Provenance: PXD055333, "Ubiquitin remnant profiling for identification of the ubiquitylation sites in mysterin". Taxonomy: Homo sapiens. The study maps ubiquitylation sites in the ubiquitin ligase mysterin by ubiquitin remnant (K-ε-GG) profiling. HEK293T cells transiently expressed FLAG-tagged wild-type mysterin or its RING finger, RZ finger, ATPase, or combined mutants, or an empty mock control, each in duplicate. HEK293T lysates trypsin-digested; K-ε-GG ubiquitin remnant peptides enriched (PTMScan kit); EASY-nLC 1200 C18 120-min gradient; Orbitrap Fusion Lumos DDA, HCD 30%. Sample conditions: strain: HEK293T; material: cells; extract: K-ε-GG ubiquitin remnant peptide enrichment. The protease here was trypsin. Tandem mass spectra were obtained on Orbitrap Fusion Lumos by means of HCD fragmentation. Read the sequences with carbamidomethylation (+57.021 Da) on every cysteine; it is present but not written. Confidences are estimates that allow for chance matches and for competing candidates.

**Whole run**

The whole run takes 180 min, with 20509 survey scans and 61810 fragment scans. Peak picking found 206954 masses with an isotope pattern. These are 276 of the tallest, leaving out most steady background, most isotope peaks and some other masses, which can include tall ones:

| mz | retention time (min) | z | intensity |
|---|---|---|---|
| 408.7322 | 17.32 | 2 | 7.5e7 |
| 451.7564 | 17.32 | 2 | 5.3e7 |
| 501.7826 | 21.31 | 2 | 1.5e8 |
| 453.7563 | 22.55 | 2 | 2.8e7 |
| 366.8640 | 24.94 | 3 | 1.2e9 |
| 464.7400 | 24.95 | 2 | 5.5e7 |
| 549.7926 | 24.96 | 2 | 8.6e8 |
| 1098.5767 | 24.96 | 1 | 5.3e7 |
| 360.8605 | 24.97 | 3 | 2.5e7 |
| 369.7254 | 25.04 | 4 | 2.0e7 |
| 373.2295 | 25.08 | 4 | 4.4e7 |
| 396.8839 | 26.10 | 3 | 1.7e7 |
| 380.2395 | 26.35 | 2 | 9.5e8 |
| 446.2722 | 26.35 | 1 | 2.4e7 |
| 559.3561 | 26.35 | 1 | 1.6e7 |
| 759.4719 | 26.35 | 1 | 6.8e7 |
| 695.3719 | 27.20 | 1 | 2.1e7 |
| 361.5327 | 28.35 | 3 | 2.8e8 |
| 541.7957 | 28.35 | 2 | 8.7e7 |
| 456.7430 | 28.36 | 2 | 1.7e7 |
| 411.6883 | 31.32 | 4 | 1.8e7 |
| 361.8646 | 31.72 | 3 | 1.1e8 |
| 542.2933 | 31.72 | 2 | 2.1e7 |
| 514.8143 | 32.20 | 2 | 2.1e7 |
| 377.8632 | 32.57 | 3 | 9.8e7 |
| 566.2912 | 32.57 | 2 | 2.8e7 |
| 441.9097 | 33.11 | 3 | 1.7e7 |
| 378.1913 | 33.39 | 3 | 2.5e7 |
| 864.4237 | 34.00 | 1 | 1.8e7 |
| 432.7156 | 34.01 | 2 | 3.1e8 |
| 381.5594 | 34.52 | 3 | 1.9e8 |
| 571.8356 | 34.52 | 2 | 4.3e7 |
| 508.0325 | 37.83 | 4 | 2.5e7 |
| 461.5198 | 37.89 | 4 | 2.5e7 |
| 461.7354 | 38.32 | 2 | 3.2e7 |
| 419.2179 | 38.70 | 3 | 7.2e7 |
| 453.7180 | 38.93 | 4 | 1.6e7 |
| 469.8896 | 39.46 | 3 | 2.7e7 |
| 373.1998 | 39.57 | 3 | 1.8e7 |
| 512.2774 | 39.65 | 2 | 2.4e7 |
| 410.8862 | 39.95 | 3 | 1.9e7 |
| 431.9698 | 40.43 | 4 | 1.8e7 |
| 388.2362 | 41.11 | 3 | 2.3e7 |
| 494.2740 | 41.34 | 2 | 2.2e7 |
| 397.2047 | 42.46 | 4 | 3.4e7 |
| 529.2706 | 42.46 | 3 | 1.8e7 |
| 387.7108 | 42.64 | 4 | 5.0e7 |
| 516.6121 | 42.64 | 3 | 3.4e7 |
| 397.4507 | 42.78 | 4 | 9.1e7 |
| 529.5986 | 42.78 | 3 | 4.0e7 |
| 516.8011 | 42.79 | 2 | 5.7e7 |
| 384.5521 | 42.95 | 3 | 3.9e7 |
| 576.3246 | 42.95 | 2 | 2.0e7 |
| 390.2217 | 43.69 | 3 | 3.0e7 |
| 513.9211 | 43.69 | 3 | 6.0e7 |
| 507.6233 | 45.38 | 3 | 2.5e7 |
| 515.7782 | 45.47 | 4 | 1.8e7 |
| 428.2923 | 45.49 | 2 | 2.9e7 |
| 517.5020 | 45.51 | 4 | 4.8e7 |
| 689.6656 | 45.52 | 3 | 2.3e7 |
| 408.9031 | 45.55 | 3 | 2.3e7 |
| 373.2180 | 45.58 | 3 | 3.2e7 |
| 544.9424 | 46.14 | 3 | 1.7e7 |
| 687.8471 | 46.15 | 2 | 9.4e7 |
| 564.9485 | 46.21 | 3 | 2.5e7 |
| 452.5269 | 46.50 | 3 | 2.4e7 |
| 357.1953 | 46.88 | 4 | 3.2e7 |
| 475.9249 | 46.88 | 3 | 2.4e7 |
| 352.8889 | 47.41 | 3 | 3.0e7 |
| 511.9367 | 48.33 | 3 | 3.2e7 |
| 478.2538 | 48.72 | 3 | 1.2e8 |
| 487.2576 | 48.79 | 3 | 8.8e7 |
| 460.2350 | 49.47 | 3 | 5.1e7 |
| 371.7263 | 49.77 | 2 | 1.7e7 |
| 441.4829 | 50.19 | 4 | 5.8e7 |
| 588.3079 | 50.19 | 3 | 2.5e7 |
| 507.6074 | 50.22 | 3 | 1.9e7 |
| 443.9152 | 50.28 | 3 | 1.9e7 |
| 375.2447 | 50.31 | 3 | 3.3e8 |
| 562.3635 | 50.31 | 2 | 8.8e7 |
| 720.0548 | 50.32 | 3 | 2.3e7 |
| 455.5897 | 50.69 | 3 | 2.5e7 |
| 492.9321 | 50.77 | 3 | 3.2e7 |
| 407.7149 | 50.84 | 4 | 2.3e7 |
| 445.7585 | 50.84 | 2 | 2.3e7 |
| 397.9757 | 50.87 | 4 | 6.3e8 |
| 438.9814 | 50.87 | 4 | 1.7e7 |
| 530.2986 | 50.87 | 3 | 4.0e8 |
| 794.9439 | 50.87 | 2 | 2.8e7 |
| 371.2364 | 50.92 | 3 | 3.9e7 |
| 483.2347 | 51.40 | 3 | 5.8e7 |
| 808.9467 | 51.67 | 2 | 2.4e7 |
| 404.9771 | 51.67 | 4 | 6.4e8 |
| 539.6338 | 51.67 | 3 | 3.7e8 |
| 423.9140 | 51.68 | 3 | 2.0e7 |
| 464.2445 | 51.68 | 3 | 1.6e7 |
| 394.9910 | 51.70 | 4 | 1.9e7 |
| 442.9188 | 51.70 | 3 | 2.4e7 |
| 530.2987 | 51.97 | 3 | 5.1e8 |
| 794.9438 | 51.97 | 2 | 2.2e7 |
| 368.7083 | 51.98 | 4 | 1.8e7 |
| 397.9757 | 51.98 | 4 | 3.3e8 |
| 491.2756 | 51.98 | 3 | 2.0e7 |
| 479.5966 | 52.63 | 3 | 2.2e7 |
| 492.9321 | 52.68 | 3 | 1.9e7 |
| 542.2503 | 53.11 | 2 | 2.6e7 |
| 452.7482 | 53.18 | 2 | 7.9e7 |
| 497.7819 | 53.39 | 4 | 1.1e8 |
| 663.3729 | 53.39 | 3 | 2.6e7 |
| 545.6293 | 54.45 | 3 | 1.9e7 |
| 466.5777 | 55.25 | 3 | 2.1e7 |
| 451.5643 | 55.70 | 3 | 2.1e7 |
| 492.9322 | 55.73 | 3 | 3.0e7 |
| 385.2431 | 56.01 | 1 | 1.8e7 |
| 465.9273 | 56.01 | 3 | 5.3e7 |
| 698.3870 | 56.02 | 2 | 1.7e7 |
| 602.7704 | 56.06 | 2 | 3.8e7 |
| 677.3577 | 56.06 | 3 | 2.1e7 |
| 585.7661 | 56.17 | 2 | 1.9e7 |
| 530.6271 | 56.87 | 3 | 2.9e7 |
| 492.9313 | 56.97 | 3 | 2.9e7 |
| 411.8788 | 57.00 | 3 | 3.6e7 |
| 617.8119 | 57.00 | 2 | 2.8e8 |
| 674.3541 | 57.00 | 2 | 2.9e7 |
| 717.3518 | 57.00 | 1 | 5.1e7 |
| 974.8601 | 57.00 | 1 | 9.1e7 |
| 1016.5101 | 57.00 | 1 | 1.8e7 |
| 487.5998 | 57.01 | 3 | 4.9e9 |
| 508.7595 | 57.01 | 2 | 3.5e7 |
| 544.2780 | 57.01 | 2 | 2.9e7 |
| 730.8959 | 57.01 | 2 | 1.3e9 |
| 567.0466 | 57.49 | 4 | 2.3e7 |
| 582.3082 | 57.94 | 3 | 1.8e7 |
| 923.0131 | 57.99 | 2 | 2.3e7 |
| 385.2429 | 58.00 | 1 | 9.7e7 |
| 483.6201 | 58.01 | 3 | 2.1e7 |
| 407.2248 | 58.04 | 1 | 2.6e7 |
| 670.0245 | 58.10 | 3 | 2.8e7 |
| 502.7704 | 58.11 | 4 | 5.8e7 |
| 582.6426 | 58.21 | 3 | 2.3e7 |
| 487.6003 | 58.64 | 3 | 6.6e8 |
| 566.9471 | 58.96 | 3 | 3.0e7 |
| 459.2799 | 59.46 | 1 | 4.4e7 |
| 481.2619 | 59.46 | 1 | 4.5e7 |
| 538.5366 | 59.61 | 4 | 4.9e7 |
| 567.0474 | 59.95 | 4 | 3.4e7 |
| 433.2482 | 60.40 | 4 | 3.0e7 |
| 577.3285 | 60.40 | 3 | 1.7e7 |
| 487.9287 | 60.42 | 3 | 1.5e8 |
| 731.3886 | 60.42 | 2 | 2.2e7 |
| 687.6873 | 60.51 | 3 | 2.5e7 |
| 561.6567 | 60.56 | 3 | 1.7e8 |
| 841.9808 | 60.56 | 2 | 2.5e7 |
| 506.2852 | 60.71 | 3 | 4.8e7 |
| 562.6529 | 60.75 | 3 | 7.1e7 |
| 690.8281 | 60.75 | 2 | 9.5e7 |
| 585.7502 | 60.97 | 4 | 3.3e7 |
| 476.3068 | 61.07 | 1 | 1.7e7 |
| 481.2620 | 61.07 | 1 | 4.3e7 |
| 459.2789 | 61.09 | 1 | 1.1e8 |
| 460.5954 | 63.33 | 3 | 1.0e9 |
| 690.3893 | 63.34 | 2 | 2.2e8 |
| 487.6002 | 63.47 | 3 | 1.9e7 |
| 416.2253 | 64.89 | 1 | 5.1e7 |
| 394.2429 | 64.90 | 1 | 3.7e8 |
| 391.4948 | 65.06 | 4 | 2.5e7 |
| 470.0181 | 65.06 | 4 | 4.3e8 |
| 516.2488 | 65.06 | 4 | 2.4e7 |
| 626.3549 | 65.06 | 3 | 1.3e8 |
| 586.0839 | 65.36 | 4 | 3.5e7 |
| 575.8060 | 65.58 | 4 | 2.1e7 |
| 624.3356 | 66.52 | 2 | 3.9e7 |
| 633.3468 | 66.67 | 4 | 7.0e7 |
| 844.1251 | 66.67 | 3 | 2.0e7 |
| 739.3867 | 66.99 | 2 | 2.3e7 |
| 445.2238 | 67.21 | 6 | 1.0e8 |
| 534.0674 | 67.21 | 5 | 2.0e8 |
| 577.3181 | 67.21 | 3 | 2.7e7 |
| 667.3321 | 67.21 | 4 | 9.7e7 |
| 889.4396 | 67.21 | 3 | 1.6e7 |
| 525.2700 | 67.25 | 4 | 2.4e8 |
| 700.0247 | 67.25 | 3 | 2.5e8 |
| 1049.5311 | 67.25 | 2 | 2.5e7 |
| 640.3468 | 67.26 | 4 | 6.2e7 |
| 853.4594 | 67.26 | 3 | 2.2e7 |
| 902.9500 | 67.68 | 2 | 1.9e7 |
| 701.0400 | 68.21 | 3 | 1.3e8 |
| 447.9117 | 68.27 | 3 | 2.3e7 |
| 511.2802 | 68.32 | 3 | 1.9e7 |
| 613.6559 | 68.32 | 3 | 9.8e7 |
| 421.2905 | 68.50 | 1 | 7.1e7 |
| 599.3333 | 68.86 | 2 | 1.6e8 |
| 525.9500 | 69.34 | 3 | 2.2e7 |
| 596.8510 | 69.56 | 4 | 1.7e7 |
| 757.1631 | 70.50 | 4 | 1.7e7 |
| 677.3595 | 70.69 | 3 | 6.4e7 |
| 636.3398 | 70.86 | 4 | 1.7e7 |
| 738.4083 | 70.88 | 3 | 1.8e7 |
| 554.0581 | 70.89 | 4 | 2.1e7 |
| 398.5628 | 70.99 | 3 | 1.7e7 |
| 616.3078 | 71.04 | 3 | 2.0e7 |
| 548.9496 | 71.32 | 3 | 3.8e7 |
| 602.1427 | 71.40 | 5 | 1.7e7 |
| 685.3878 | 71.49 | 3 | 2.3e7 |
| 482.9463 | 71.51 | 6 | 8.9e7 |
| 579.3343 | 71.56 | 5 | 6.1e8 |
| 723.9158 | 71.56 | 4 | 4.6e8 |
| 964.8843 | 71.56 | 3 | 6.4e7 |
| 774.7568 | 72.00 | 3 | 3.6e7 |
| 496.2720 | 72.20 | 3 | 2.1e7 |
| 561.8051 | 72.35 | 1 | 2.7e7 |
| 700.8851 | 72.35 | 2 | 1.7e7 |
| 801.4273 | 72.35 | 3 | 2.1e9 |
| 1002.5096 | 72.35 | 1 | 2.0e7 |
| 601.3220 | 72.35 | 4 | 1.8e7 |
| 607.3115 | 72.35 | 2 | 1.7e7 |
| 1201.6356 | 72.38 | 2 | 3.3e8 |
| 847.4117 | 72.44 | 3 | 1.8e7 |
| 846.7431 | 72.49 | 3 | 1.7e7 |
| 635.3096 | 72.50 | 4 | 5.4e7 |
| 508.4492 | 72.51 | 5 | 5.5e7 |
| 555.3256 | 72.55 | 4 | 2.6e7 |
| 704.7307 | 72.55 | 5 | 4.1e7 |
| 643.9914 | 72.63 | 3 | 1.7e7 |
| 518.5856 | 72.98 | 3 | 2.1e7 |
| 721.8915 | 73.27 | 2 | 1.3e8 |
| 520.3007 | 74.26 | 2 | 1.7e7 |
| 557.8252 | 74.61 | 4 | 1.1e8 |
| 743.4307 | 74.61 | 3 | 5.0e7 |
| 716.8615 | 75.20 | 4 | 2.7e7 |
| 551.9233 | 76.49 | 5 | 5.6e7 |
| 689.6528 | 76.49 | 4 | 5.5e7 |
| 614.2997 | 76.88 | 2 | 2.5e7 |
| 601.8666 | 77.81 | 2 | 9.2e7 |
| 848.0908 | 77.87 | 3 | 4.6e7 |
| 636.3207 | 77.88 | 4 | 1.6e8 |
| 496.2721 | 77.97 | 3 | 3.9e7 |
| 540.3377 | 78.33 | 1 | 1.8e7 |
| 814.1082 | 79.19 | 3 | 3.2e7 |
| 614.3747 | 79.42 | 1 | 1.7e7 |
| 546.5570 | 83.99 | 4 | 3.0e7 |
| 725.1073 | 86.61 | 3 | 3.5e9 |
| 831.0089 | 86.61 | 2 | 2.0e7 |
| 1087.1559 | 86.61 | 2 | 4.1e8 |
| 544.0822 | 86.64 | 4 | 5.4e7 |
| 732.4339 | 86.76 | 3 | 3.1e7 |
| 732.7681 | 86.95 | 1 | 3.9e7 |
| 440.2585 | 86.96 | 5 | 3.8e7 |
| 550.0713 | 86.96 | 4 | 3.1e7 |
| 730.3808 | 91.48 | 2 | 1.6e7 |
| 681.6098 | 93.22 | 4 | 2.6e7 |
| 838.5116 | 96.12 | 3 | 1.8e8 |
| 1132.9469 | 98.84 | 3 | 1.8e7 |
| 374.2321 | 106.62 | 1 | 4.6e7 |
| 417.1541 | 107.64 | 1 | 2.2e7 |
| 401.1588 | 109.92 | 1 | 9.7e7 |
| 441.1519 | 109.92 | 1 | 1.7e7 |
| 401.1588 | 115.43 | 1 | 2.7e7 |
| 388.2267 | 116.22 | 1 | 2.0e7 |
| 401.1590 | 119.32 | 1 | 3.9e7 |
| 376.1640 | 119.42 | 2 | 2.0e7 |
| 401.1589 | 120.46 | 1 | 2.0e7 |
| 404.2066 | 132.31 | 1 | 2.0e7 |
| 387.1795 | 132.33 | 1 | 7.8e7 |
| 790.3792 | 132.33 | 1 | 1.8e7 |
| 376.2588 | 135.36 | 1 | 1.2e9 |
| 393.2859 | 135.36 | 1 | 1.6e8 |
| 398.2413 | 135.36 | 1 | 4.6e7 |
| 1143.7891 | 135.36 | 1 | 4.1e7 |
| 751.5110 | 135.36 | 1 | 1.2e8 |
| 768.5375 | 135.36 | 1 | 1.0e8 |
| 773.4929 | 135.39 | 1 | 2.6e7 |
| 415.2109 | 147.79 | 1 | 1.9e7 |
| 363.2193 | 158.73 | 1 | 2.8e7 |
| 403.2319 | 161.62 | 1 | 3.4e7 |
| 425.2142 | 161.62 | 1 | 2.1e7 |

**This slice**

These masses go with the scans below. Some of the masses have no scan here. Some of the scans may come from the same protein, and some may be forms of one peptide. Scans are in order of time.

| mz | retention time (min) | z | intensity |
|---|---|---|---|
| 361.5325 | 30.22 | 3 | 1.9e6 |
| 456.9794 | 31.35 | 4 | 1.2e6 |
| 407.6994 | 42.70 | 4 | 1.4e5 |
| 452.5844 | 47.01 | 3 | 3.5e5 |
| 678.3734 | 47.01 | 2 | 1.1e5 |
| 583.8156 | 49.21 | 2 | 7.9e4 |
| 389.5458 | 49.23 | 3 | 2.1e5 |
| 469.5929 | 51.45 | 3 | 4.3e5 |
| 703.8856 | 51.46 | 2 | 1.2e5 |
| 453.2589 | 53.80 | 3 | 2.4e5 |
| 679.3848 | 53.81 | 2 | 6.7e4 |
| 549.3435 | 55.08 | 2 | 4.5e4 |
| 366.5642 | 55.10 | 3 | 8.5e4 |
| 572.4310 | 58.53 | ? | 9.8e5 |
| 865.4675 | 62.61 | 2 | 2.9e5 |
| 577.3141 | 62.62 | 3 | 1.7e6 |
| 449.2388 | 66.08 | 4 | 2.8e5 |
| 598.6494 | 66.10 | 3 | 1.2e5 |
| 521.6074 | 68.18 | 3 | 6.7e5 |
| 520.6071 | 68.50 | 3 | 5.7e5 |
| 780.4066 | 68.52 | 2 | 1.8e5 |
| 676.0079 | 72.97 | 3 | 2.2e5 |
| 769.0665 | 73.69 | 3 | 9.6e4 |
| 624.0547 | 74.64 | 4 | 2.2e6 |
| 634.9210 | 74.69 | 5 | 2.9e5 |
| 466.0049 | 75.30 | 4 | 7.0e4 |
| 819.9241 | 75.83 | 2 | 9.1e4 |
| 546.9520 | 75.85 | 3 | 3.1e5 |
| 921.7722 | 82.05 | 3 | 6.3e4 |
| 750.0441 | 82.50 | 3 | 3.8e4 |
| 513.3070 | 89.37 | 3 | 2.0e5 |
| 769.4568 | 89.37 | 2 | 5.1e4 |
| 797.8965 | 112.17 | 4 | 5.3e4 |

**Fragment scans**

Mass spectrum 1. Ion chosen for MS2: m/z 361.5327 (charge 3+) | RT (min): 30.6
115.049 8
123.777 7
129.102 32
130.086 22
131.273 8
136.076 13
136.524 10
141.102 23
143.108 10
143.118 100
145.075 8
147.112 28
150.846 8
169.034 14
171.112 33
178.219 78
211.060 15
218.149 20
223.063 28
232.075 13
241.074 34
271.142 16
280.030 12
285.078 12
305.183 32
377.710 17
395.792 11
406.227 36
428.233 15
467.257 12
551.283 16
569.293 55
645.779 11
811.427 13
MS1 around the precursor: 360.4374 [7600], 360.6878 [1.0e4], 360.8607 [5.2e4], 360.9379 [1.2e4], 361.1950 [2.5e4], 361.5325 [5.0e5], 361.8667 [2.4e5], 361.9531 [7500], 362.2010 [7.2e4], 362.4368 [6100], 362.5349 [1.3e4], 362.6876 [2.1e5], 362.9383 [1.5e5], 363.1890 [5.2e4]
Ion assignments: 147.112 is y1 | 218.149 is y2 | 305.183 is y3 | 406.227 is y4 | 569.293 is y5 | 811.427 is y6 | 171.112 is b2 | 129.102 is y1-H2O | 130.086 is y1-NH3 | 551.283 is y5-H2O | 143.118 is a2 | 136.076 is imm. Y
Potential peptides:
#1 AVTK[GG]YTSAK	confident

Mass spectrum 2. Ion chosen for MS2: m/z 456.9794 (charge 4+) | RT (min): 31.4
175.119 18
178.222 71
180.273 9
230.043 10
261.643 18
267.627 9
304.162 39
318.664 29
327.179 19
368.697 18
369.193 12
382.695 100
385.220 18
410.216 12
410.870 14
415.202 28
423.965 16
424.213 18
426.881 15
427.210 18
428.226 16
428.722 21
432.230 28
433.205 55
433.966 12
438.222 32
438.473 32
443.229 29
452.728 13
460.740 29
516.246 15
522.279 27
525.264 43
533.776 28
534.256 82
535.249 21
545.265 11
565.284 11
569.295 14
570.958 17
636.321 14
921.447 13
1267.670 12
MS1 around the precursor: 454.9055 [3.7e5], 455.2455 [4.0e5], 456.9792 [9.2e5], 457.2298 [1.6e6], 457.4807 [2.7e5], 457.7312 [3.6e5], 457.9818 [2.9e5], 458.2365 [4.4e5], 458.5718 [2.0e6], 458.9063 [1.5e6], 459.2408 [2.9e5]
Ion assignments: 175.119 is y1 | 304.162 is y2 | 433.205 is y3 | 534.256 is y4 | 267.627 is y4 2+ | 385.220 is b3 | 522.279 is b4 | 261.643 is b4 2+ | 636.321 is b5 | 318.664 is b5 2+ | 382.695 is b6 2+ | 432.230 is b7 2+ | 460.740 is b8 2+ | 525.264 is b9 2+ | 516.246 is y4-H2O | 452.728 is precursor-NH3 4+
Potential peptides:
#1 RVEHNQVGEK[GG]TEER	confident

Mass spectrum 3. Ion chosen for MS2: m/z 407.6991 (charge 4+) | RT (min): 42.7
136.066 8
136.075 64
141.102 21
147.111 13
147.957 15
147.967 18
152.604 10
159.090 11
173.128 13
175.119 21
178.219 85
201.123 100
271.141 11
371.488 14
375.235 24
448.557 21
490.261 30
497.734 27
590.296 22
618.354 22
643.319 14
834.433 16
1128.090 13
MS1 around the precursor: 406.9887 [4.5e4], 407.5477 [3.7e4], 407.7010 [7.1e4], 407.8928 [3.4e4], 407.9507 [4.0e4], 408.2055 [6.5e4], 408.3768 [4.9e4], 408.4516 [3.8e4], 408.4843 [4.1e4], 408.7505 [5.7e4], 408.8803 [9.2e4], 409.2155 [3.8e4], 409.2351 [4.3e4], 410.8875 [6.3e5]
Ion assignments: 175.119 is y1 | 375.235 is y3 | 490.261 is y4 | 618.354 is y5 | 834.433 is y7 | 497.734 is y8 2+ | 201.123 is a2 | 136.075 is imm. Y
Potential peptides:
#1 DLYK[GG]CSEKDSIR	confident

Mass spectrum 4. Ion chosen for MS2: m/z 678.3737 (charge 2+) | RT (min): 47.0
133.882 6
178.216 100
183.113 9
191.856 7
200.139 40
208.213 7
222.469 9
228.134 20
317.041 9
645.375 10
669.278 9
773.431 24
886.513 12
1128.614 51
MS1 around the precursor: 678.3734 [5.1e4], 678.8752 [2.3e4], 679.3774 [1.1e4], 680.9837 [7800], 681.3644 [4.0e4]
Ion assignments: 645.375 is y4 | 773.431 is y5 | 886.513 is y6 | 1128.614 is y9 | 228.134 is b2 | 200.139 is a2
Potential peptides:
#1 NIGGQIQEK[GG]VR	fairly confident

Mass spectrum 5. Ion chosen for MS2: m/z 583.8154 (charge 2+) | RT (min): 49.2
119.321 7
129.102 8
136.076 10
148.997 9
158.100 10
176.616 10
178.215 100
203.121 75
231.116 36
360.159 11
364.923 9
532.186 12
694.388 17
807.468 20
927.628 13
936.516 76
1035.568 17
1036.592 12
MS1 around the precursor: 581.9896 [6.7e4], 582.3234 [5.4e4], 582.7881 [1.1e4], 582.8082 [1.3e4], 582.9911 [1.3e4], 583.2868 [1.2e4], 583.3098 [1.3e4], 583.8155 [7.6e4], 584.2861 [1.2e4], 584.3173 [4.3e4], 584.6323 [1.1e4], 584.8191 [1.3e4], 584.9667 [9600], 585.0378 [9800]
Ion assignments: 694.388 is y5 | 807.468 is y6 | 936.516 is y7 | 231.116 is b2 | 360.159 is b3 | 129.102 is y1-H2O | 203.121 is a2 | 136.076 is imm. Y
Potential peptides:
#1 MVELAK[GG]YAK	fairly confident
#2 MVELAKYAK[GG]	doubtful

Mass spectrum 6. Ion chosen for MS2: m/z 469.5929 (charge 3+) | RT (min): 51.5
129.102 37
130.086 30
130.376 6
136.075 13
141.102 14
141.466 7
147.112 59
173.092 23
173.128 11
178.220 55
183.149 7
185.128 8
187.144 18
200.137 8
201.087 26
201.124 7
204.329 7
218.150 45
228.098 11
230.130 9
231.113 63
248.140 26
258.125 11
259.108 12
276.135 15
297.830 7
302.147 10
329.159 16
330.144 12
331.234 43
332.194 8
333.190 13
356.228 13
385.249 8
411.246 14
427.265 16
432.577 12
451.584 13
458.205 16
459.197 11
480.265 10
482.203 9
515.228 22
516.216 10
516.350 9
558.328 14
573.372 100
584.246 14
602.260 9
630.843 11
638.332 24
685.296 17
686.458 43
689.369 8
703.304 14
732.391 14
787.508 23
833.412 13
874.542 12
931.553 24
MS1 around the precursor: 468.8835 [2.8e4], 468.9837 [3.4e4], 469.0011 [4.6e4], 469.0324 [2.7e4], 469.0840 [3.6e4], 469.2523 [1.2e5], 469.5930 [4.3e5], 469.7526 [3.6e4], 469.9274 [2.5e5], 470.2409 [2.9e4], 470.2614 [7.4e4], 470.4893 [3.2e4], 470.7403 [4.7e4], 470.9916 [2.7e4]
Ion assignments: 147.112 is y1 | 218.150 is y2 | 331.234 is y3 | 573.372 is y4 | 686.458 is y5 | 787.508 is y6 | 874.542 is y7 | 931.553 is y8 | 276.135 is b2 | 630.843 is b11 2+ | 129.102 is y1-H2O | 130.086 is y1-NH3 | 201.124 is y2-NH3 | 385.249 is y6-H2O 2+ | 258.125 is b2-H2O | 259.108 is b2-NH3 | 329.159 is b3-H2O | 330.144 is b3-NH3 | 458.205 is b4-H2O | 515.228 is b5-H2O | 516.216 is b5-NH3 | 602.260 is b6-H2O | 703.304 is b7-H2O | 248.140 is a2 | 173.092 is int. AE-CO | 185.128 is int. LA | 201.087 is int. AE | 356.228 is int. LK[GG] | 427.265 is int. K[GG]LA
Potential peptides:
#1 QFAEGSTLK[GG]LAK	confident

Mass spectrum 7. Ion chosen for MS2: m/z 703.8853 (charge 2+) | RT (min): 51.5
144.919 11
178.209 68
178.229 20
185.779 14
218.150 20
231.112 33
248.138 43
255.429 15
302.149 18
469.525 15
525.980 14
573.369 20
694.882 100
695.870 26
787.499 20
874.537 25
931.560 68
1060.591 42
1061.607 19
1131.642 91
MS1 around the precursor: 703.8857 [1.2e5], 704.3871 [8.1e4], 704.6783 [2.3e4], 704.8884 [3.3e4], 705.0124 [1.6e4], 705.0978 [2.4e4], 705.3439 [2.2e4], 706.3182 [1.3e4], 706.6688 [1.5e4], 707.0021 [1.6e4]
The same neutral mass as scan 6, at another charge and at about the same time. Shared peaks include that scan's y2, y4, y6, y7 and y8.
Ion assignments: 218.150 is y2 | 573.369 is y4 | 787.499 is y6 | 874.537 is y7 | 931.560 is y8 | 1060.591 is y9 | 1131.642 is y10 | 248.138 is a2 | 694.882 is precursor-H2O 2+
Potential peptides:
#1 QFAEGSTLK[GG]LAK	fairly confident
#2 QFAEGSTLKLAK[GG]	doubtful

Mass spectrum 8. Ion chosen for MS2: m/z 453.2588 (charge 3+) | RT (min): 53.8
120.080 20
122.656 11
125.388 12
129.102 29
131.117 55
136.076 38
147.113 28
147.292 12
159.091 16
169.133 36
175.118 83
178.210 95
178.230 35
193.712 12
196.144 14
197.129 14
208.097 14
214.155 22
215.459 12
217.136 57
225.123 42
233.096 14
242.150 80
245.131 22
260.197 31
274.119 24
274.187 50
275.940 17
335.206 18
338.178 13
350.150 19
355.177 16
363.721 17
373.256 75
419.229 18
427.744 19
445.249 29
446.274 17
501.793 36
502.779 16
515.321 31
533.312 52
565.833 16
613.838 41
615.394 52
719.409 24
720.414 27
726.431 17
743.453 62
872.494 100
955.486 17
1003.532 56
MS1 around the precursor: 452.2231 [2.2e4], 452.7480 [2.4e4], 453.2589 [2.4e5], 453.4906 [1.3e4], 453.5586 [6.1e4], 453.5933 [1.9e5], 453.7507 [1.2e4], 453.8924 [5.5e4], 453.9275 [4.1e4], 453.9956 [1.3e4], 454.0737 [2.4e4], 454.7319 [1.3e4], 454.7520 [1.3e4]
Ion assignments: 175.118 is y1 | 274.187 is y2 | 373.256 is y3 | 615.394 is y4 | 743.453 is y5 | 872.494 is y6 | 1003.532 is y7 | 242.150 is b2 | 726.431 is y5-NH3 | 427.744 is y6-H2O 2+ | 613.838 is y9-H2O 2+ | 225.123 is b2-NH3 | 214.155 is a2 | 217.136 is int. LM-CO | 245.131 is int. LM
Potential peptides:
#1 LQLMEQK[GG]VVR	confident

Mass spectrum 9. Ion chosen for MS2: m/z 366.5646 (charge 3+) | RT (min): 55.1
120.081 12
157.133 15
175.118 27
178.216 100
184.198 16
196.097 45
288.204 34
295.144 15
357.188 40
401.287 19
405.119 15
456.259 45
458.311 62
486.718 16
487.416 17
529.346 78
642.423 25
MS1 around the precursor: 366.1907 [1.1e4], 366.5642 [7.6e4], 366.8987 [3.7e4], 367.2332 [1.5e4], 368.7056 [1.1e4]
Ion assignments: 175.118 is y1 | 288.204 is y2 | 401.287 is y3 | 458.311 is y4 | 529.346 is y5 | 642.423 is y6 | 357.188 is b2 | 456.259 is b3
Potential peptides:
#1 NK[GG]VLAGILR	confident

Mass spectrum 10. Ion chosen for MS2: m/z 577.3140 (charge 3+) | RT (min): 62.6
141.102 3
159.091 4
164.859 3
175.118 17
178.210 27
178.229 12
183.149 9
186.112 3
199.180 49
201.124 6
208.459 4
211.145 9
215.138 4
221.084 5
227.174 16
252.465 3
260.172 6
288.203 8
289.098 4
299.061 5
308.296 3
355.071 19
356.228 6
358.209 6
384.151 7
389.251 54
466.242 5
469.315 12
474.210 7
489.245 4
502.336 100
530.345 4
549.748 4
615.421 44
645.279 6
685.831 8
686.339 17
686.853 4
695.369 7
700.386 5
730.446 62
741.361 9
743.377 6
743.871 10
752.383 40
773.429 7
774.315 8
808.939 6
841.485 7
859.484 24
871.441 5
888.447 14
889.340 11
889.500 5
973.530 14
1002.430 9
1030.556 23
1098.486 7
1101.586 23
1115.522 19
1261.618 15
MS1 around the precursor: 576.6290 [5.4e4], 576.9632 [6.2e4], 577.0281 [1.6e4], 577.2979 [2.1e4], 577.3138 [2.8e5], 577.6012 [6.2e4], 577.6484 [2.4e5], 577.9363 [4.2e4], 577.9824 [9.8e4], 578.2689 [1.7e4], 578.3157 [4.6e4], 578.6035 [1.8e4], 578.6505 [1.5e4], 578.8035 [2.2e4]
Ion assignments: 175.118 is y1 | 288.203 is y2 | 389.251 is y3 | 502.336 is y4 | 615.421 is y5 | 730.446 is y6 | 859.484 is y7 | 973.530 is y8 | 1030.556 is y9 | 1101.586 is y10 | 1261.618 is y11 | 752.383 is y12 2+ | 808.939 is y13 2+ | 227.174 is b2 | 469.315 is b3 | 700.386 is b5 | 871.441 is b7 | 1115.522 is b9 | 841.485 is y7-H2O | 743.377 is y12-H2O 2+ | 743.871 is y12-NH3 2+ | 1098.486 is b9-NH3 | 549.748 is b9-NH3 2+ | 199.180 is a2 | 215.138 is int. IT | 289.098 is int. CAG | 356.228 is int. LK[GG] | 474.210 is int. K[GG]CA
Potential peptides:
#1 ILK[GG]CAGNEDIITLR	confident

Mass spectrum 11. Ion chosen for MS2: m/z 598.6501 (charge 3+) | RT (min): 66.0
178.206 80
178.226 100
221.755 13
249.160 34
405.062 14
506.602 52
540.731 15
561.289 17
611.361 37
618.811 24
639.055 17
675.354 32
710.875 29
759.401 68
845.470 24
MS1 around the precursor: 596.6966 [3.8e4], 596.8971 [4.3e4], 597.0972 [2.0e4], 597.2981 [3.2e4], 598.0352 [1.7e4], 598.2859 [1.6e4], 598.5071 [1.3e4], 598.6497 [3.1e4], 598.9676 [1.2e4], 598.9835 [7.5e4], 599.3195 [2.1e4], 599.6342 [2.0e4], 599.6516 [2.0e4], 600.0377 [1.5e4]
Ion assignments: 611.361 is y4 | 845.470 is y6 | 561.289 is y8 2+ | 618.811 is y9 2+ | 675.354 is y10 2+ | 710.875 is y11 2+ | 759.401 is y12 2+ | 506.602 is y12 3+ | 249.160 is a2
Potential peptides:
#1 YLPALDEFPHPPK[GG]R	confident

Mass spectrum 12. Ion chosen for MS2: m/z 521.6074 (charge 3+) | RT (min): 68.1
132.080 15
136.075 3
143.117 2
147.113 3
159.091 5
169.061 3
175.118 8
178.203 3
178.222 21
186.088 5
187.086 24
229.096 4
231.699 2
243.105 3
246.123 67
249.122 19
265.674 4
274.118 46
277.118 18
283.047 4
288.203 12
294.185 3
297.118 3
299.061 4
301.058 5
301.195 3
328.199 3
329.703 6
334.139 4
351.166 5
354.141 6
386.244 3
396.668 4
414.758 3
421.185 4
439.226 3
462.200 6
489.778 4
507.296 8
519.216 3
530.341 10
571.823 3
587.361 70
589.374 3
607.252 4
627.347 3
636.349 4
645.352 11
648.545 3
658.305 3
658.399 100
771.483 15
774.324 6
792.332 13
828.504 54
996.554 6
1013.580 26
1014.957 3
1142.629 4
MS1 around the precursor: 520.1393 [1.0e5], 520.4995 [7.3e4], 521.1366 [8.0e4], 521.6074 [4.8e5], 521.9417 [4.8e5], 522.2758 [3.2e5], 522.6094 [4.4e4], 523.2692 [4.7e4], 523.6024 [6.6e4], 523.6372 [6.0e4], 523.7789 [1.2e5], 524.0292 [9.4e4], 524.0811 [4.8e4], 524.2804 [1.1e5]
Ion assignments: 175.118 is y1 | 288.203 is y2 | 530.341 is y3 | 265.674 is y3 2+ | 587.361 is y4 | 294.185 is y4 2+ | 658.399 is y5 | 329.703 is y5 2+ | 771.483 is y6 | 386.244 is y6 2+ | 828.504 is y7 | 414.758 is y7 2+ | 1013.580 is y9 | 507.296 is y9 2+ | 1142.629 is y10 | 571.823 is y10 2+ | 645.352 is y11 2+ | 274.118 is b2 | 421.185 is b3 | 607.252 is b5 | 792.332 is b7 | 996.554 is y9-NH3 | 636.349 is y11-H2O 2+ | 774.324 is b7-H2O | 246.123 is a2 | 186.088 is int. GQ | 249.122 is int. FE-CO | 277.118 is int. FE | 334.139 is int. FEG | 462.200 is int. FEGQ | 159.091 is imm. W
Potential peptides:
#1 SWFEGQGLAGK[GG]LR	confident

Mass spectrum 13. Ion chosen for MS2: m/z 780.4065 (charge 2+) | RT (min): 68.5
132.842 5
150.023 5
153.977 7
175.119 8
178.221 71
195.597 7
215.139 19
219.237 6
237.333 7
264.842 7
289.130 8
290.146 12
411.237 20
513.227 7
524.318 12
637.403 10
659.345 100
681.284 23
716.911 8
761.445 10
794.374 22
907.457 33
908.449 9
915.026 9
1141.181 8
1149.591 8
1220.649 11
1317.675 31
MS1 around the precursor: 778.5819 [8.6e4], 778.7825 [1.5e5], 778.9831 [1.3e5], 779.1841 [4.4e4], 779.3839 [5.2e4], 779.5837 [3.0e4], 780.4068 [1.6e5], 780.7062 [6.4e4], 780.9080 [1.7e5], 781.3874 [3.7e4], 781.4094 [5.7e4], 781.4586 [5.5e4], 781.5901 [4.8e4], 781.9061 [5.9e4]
Ion assignments: 175.119 is y1 | 290.146 is y2 | 681.284 is y5 | 794.374 is y6 | 907.457 is y7 | 1149.591 is y8 | 1220.649 is y9 | 1317.675 is y10 | 659.345 is y10 2+ | 215.139 is a2 | 411.237 is int. PAK[GG] | 524.318 is int. IPAK[GG] | 637.403 is int. PAK[GG]II
Potential peptides:
#1 EIPAK[GG]IIFEDDR	confident

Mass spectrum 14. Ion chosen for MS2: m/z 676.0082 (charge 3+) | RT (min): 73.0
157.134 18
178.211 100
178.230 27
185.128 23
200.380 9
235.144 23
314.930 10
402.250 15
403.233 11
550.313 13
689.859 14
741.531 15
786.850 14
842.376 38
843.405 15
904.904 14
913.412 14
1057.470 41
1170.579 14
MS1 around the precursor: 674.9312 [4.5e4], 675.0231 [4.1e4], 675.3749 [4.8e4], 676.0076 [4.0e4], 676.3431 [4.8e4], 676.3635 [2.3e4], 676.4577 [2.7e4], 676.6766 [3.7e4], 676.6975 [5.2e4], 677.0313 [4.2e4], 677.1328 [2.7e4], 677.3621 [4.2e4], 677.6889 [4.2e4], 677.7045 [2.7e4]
Ion assignments: 842.376 is y8 | 913.412 is y9 | 1057.470 is y11 | 786.850 is y14 2+ | 843.405 is y15 2+ | 185.128 is b2 | 157.134 is a2
Potential peptides:
#1 ALVGLCK[GG]LGSAGGTDFSMK	fairly confident

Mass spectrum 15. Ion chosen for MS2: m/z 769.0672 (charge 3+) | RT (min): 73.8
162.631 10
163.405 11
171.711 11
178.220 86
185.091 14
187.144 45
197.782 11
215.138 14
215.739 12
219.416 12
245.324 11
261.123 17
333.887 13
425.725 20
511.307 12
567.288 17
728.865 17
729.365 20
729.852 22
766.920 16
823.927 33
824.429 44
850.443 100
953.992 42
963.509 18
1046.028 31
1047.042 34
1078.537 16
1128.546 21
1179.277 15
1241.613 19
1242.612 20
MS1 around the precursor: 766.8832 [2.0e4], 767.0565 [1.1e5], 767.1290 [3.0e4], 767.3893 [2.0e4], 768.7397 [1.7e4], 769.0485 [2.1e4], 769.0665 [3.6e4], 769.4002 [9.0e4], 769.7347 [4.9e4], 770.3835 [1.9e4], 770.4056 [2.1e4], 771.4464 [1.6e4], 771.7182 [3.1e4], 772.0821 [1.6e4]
Ion assignments: 567.288 is y5 | 850.443 is y8 | 425.725 is y8 2+ | 1078.537 is y10 | 823.927 is y15 2+ | 953.992 is y17 2+ | 1046.028 is y19 2+ | 215.138 is b2 | 187.144 is a2 | 185.091 is int. PS | 261.123 is int. PY | 824.429 is y15 2+ 13C
Potential peptides:
#1 TIPSPYPASK[GG]ADIPSVAFSSR	fairly confident

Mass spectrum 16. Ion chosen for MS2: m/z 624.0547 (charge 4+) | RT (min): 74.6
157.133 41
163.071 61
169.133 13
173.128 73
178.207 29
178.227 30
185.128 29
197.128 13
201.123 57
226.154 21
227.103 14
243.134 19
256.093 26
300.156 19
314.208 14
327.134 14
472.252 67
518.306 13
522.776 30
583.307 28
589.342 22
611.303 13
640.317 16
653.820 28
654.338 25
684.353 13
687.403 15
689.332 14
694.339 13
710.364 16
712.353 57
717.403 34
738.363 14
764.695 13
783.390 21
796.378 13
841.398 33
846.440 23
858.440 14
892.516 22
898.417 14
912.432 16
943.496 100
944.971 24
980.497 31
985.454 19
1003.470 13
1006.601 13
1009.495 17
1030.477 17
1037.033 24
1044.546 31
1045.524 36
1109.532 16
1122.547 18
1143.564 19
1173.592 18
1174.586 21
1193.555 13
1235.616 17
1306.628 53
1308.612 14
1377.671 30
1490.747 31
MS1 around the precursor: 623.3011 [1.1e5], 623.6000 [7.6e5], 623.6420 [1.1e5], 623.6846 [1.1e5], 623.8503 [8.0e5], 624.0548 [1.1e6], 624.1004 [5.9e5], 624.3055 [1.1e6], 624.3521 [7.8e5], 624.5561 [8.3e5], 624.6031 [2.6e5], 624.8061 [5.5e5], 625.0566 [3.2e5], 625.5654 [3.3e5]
Ion assignments: 163.071 is y2 | 1003.470 is y9 | 185.128 is b2 | 300.156 is b3 | 738.363 is b7 | 980.497 is b8 | 1143.564 is b9 | 1306.628 is b10 | 653.820 is b10 2+ | 710.364 is b11 2+ | 1490.747 is b12 | 858.440 is b14 2+ | 1037.033 is b17 2+ | 985.454 is y9-H2O | 157.133 is a2 | 583.307 is int. PKIED | 712.353 is int. PKIEDE
Potential peptides:
#1 IADMGHLK[GG]YYLAPKIEDEEGS	confident

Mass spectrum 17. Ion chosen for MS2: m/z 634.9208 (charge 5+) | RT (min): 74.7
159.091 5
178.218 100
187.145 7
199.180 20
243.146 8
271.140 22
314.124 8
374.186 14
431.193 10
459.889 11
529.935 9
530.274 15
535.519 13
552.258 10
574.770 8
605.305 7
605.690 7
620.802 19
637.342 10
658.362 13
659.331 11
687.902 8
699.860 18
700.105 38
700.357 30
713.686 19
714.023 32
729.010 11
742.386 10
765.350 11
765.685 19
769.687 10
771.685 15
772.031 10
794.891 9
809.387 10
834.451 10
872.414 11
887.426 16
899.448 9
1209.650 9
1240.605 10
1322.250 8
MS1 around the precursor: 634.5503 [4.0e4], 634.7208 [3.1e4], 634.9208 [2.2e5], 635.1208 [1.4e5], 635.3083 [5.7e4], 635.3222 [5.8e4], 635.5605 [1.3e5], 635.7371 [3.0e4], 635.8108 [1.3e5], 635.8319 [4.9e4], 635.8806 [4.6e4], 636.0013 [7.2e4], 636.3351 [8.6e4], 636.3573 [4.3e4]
Ion assignments: 530.274 is y4 | 659.331 is y5 | 887.426 is y7 | 1240.605 is y11 | 620.802 is y11 2+ | 459.889 is y12 3+ | 529.935 is y14 3+ | 713.686 is y19 3+ | 374.186 is b2 | 899.448 is y16-H2O 2+ | 431.193 is int. PGFE | 658.362 is int. PGFEVK | 714.023 is y19 3+ 13C
Potential peptides:
#1 MK[GG]PGFEVKPPELDPLHPAANPMEHFAR selected as M+1	fairly confident

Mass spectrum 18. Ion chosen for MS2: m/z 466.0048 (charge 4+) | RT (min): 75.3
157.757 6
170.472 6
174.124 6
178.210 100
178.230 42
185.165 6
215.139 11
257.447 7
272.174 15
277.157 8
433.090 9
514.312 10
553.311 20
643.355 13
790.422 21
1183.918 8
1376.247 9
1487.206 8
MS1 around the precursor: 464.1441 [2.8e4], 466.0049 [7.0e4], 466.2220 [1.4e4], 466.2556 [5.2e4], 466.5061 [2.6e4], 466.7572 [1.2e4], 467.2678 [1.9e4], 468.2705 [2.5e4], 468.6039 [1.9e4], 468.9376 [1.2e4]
Ion assignments: 272.174 is y2 | 514.312 is y3 | 643.355 is y4 | 790.422 is y5 | 553.311 is b5 | 277.157 is b5 2+
Potential peptides:
#1 LRAPDLEYLFEK[GG]PR	fairly confident

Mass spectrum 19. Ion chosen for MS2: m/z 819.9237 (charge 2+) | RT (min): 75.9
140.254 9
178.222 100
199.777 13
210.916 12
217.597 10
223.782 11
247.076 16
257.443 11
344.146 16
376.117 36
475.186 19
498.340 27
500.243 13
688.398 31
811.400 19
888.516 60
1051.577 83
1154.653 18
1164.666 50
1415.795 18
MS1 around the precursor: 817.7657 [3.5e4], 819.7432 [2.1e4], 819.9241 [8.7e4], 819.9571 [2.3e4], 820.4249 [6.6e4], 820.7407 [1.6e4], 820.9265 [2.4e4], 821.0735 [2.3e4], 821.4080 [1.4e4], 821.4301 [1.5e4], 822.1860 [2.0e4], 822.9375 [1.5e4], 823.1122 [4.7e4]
Ion assignments: 688.398 is y5 | 888.516 is y7 | 1051.577 is y8 | 1164.666 is y9 | 247.076 is b2 | 376.117 is b3 | 475.186 is b4 | 344.146 is int. DEV
Potential peptides:
#1 MDEVLYSIAEK[GG]VK	fairly confident
#2 MDEVLYSIAEKVK[GG]	doubtful

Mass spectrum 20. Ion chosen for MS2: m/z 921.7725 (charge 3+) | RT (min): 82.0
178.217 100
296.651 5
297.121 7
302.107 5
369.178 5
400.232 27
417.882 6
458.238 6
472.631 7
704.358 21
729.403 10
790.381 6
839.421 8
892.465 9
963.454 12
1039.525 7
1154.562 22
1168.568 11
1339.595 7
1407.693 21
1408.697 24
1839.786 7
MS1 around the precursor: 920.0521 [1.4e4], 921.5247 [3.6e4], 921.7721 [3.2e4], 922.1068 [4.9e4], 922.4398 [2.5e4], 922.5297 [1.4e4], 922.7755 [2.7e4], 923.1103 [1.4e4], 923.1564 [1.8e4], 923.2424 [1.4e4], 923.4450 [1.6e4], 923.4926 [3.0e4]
Ion assignments: 400.232 is y4 | 729.403 is y6 | 892.465 is y7 | 1039.525 is y8 | 1154.562 is y9 | 1407.693 is y12 | 704.358 is y12 2+ | 839.421 is b8 | 297.121 is b3-NH3 | 1339.595 is b12-NH3 | 369.178 is int. PGVD | 1408.697 is y12 13C
Potential peptides:
#1 QNADPSLISWDEPGVDFYSK[GG]PAGR	fairly confident

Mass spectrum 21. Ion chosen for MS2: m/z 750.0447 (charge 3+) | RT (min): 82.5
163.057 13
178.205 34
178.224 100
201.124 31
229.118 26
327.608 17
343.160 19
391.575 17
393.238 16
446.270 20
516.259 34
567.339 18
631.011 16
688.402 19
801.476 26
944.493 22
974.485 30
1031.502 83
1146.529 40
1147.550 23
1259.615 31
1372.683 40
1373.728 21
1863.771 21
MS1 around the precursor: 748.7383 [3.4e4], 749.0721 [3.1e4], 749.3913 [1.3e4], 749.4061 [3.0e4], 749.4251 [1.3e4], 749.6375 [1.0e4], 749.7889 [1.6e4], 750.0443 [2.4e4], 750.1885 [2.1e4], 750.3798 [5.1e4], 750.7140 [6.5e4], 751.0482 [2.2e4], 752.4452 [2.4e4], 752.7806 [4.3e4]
Ion assignments: 1031.502 is y8 | 516.259 is y8 2+ | 1146.529 is y9 | 1259.615 is y10 | 1372.683 is y11 | 229.118 is b2 | 201.124 is a2
Potential peptides:
#1 VEQMFQILLDPEEK[GG]GTEK	leaning
#2 VEQMFQILLDPEEKGTEK[GG]	doubtful

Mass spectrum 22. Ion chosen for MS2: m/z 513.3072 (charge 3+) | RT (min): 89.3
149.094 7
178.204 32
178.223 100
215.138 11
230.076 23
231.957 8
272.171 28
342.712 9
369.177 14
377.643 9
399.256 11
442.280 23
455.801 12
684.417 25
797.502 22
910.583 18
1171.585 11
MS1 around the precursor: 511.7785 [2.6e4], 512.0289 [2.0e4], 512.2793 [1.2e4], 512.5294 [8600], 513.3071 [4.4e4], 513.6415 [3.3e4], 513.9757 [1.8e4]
Ion assignments: 272.171 is y2 | 442.280 is y4 | 684.417 is y5 | 342.712 is y5 2+ | 797.502 is y6 | 399.256 is y6 2+ | 910.583 is y7 | 455.801 is y7 2+ | 230.076 is b2 | 215.138 is int. LT
Potential peptides:
#1 DNALTLLIK[GG]AVPR	confident

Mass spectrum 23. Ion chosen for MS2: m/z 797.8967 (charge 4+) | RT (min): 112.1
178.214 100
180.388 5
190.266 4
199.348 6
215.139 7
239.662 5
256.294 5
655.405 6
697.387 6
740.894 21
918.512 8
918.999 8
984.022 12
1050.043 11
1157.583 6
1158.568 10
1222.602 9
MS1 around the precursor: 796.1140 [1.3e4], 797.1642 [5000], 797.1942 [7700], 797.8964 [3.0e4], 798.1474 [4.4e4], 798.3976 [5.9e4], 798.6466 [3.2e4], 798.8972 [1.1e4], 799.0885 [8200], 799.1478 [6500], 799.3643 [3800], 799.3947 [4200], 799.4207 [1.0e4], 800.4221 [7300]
Ion assignments: 697.387 is y12 2+ | 740.894 is y13 2+ | 918.512 is y16 2+ | 984.022 is y17 2+ | 1157.583 is y20 2+ | 215.139 is a2
Potential peptides:
#1 EIASTLMESEMMEILSVLAK[GG]GDHSPVTR	tentative

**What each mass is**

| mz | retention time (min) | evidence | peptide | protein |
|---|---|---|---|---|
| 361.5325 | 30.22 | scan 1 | AVTK[GG]YTSAK | H2BC11 (or a close relative) |
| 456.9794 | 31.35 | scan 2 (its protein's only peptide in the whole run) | RVEHNQVGEK[GG]TEER | TMPO (rests on one peptide) |
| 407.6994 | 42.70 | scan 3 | DLYK[GG]CSEKDSIR | UNC45A |
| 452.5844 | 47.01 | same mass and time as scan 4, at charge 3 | NIGGQIQEK[GG]VR | UNC45A |
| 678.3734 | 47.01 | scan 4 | NIGGQIQEK[GG]VR | UNC45A |
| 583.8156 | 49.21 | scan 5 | MVELAK[GG]YAK (site uncertain) | UNC45A |
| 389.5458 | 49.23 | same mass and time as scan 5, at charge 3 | MVELAK[GG]YAK (site uncertain) | UNC45A |
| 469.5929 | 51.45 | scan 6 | QFAEGSTLK[GG]LAK | UNC45A |
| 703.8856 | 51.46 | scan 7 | QFAEGSTLK[GG]LAK (site uncertain) | UNC45A |
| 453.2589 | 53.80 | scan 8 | LQLMEQK[GG]VVR | PIK3C2B |
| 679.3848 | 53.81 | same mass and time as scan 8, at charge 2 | LQLMEQK[GG]VVR | PIK3C2B |
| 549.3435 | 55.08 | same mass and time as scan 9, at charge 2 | NK[GG]VLAGILR | GEMIN4 |
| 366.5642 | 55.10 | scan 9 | NK[GG]VLAGILR | GEMIN4 |
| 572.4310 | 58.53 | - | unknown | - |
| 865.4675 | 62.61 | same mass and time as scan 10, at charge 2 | ILK[GG]CAGNEDIITLR | PCNA |
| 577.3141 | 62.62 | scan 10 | ILK[GG]CAGNEDIITLR | PCNA |
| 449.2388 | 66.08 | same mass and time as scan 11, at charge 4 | YLPALDEFPHPPK[GG]R | GEMIN4 |
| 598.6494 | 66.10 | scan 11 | YLPALDEFPHPPK[GG]R | GEMIN4 |
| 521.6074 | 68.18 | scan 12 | SWFEGQGLAGK[GG]LR | UNC45A |
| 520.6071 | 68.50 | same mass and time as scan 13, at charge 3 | EIPAK[GG]IIFEDDR | HINT1 |
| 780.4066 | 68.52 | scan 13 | EIPAK[GG]IIFEDDR | HINT1 |
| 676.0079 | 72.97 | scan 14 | ALVGLCK[GG]LGSAGGTDFSMK | UNC45A |
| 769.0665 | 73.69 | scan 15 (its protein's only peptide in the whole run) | TIPSPYPASK[GG]ADIPSVAFSSR | DCAF4 (rests on one peptide) |
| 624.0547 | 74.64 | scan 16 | IADMGHLK[GG]YYLAPKIEDEEGS | PCNA |
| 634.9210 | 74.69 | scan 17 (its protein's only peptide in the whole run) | MK[GG]PGFEVKPPELDPLHPAANPMEHFAR selected as M+1 | RERE (rests on one peptide) |
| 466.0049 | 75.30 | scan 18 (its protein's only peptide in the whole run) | LRAPDLEYLFEK[GG]PR | SDHAF2 (rests on one peptide) |
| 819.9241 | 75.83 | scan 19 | MDEVLYSIAEK[GG]VK (site uncertain) | TXNL4A |
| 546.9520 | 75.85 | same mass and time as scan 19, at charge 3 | MDEVLYSIAEK[GG]VK (site uncertain) | TXNL4A |
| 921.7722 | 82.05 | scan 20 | QNADPSLISWDEPGVDFYSK[GG]PAGR | PIK3C2B |
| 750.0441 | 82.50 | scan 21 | VEQMFQILLDPEEK[GG]GTEK (site uncertain) | UNC45A |
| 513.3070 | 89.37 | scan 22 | DNALTLLIK[GG]AVPR | UNC45A |
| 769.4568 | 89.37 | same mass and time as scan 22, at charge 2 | DNALTLLIK[GG]AVPR | UNC45A |
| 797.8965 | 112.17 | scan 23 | EIASTLMESEMMEILSVLAK[GG]GDHSPVTR (uncertain) | UNC45A, if the peptide is right |

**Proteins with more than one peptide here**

- Scans 3, 4, 5, 6, 7, 12, 14, 21 and 22: 8 peptides of Protein unc-45 homolog A (UNC45A, Q9H3U1). These scans cover residues 134-144, 153-170, 313-325, 401-413, 484-495, 498-528 and 609-617 of its 944 residues. Scan 23 may belong here too.
- Scans 8 and 20: 2 peptides of Phosphatidylinositol 4-phosphate 3-kinase C2 domain-containing subunit beta (PIK3C2B, O00750). These scans cover residues 51-74 and 459-468 of its 1634 residues.
- Scans 9 and 11: 2 peptides of Gem-associated protein 4 (GEMIN4, P57678). These scans cover residues 189-202 and 496-504 of its 1058 residues.
- Scans 10 and 16: 2 peptides of Proliferating cell nuclear antigen (PCNA, P12004). These scans cover residues 78-91 and 241-261 of its 261 residues.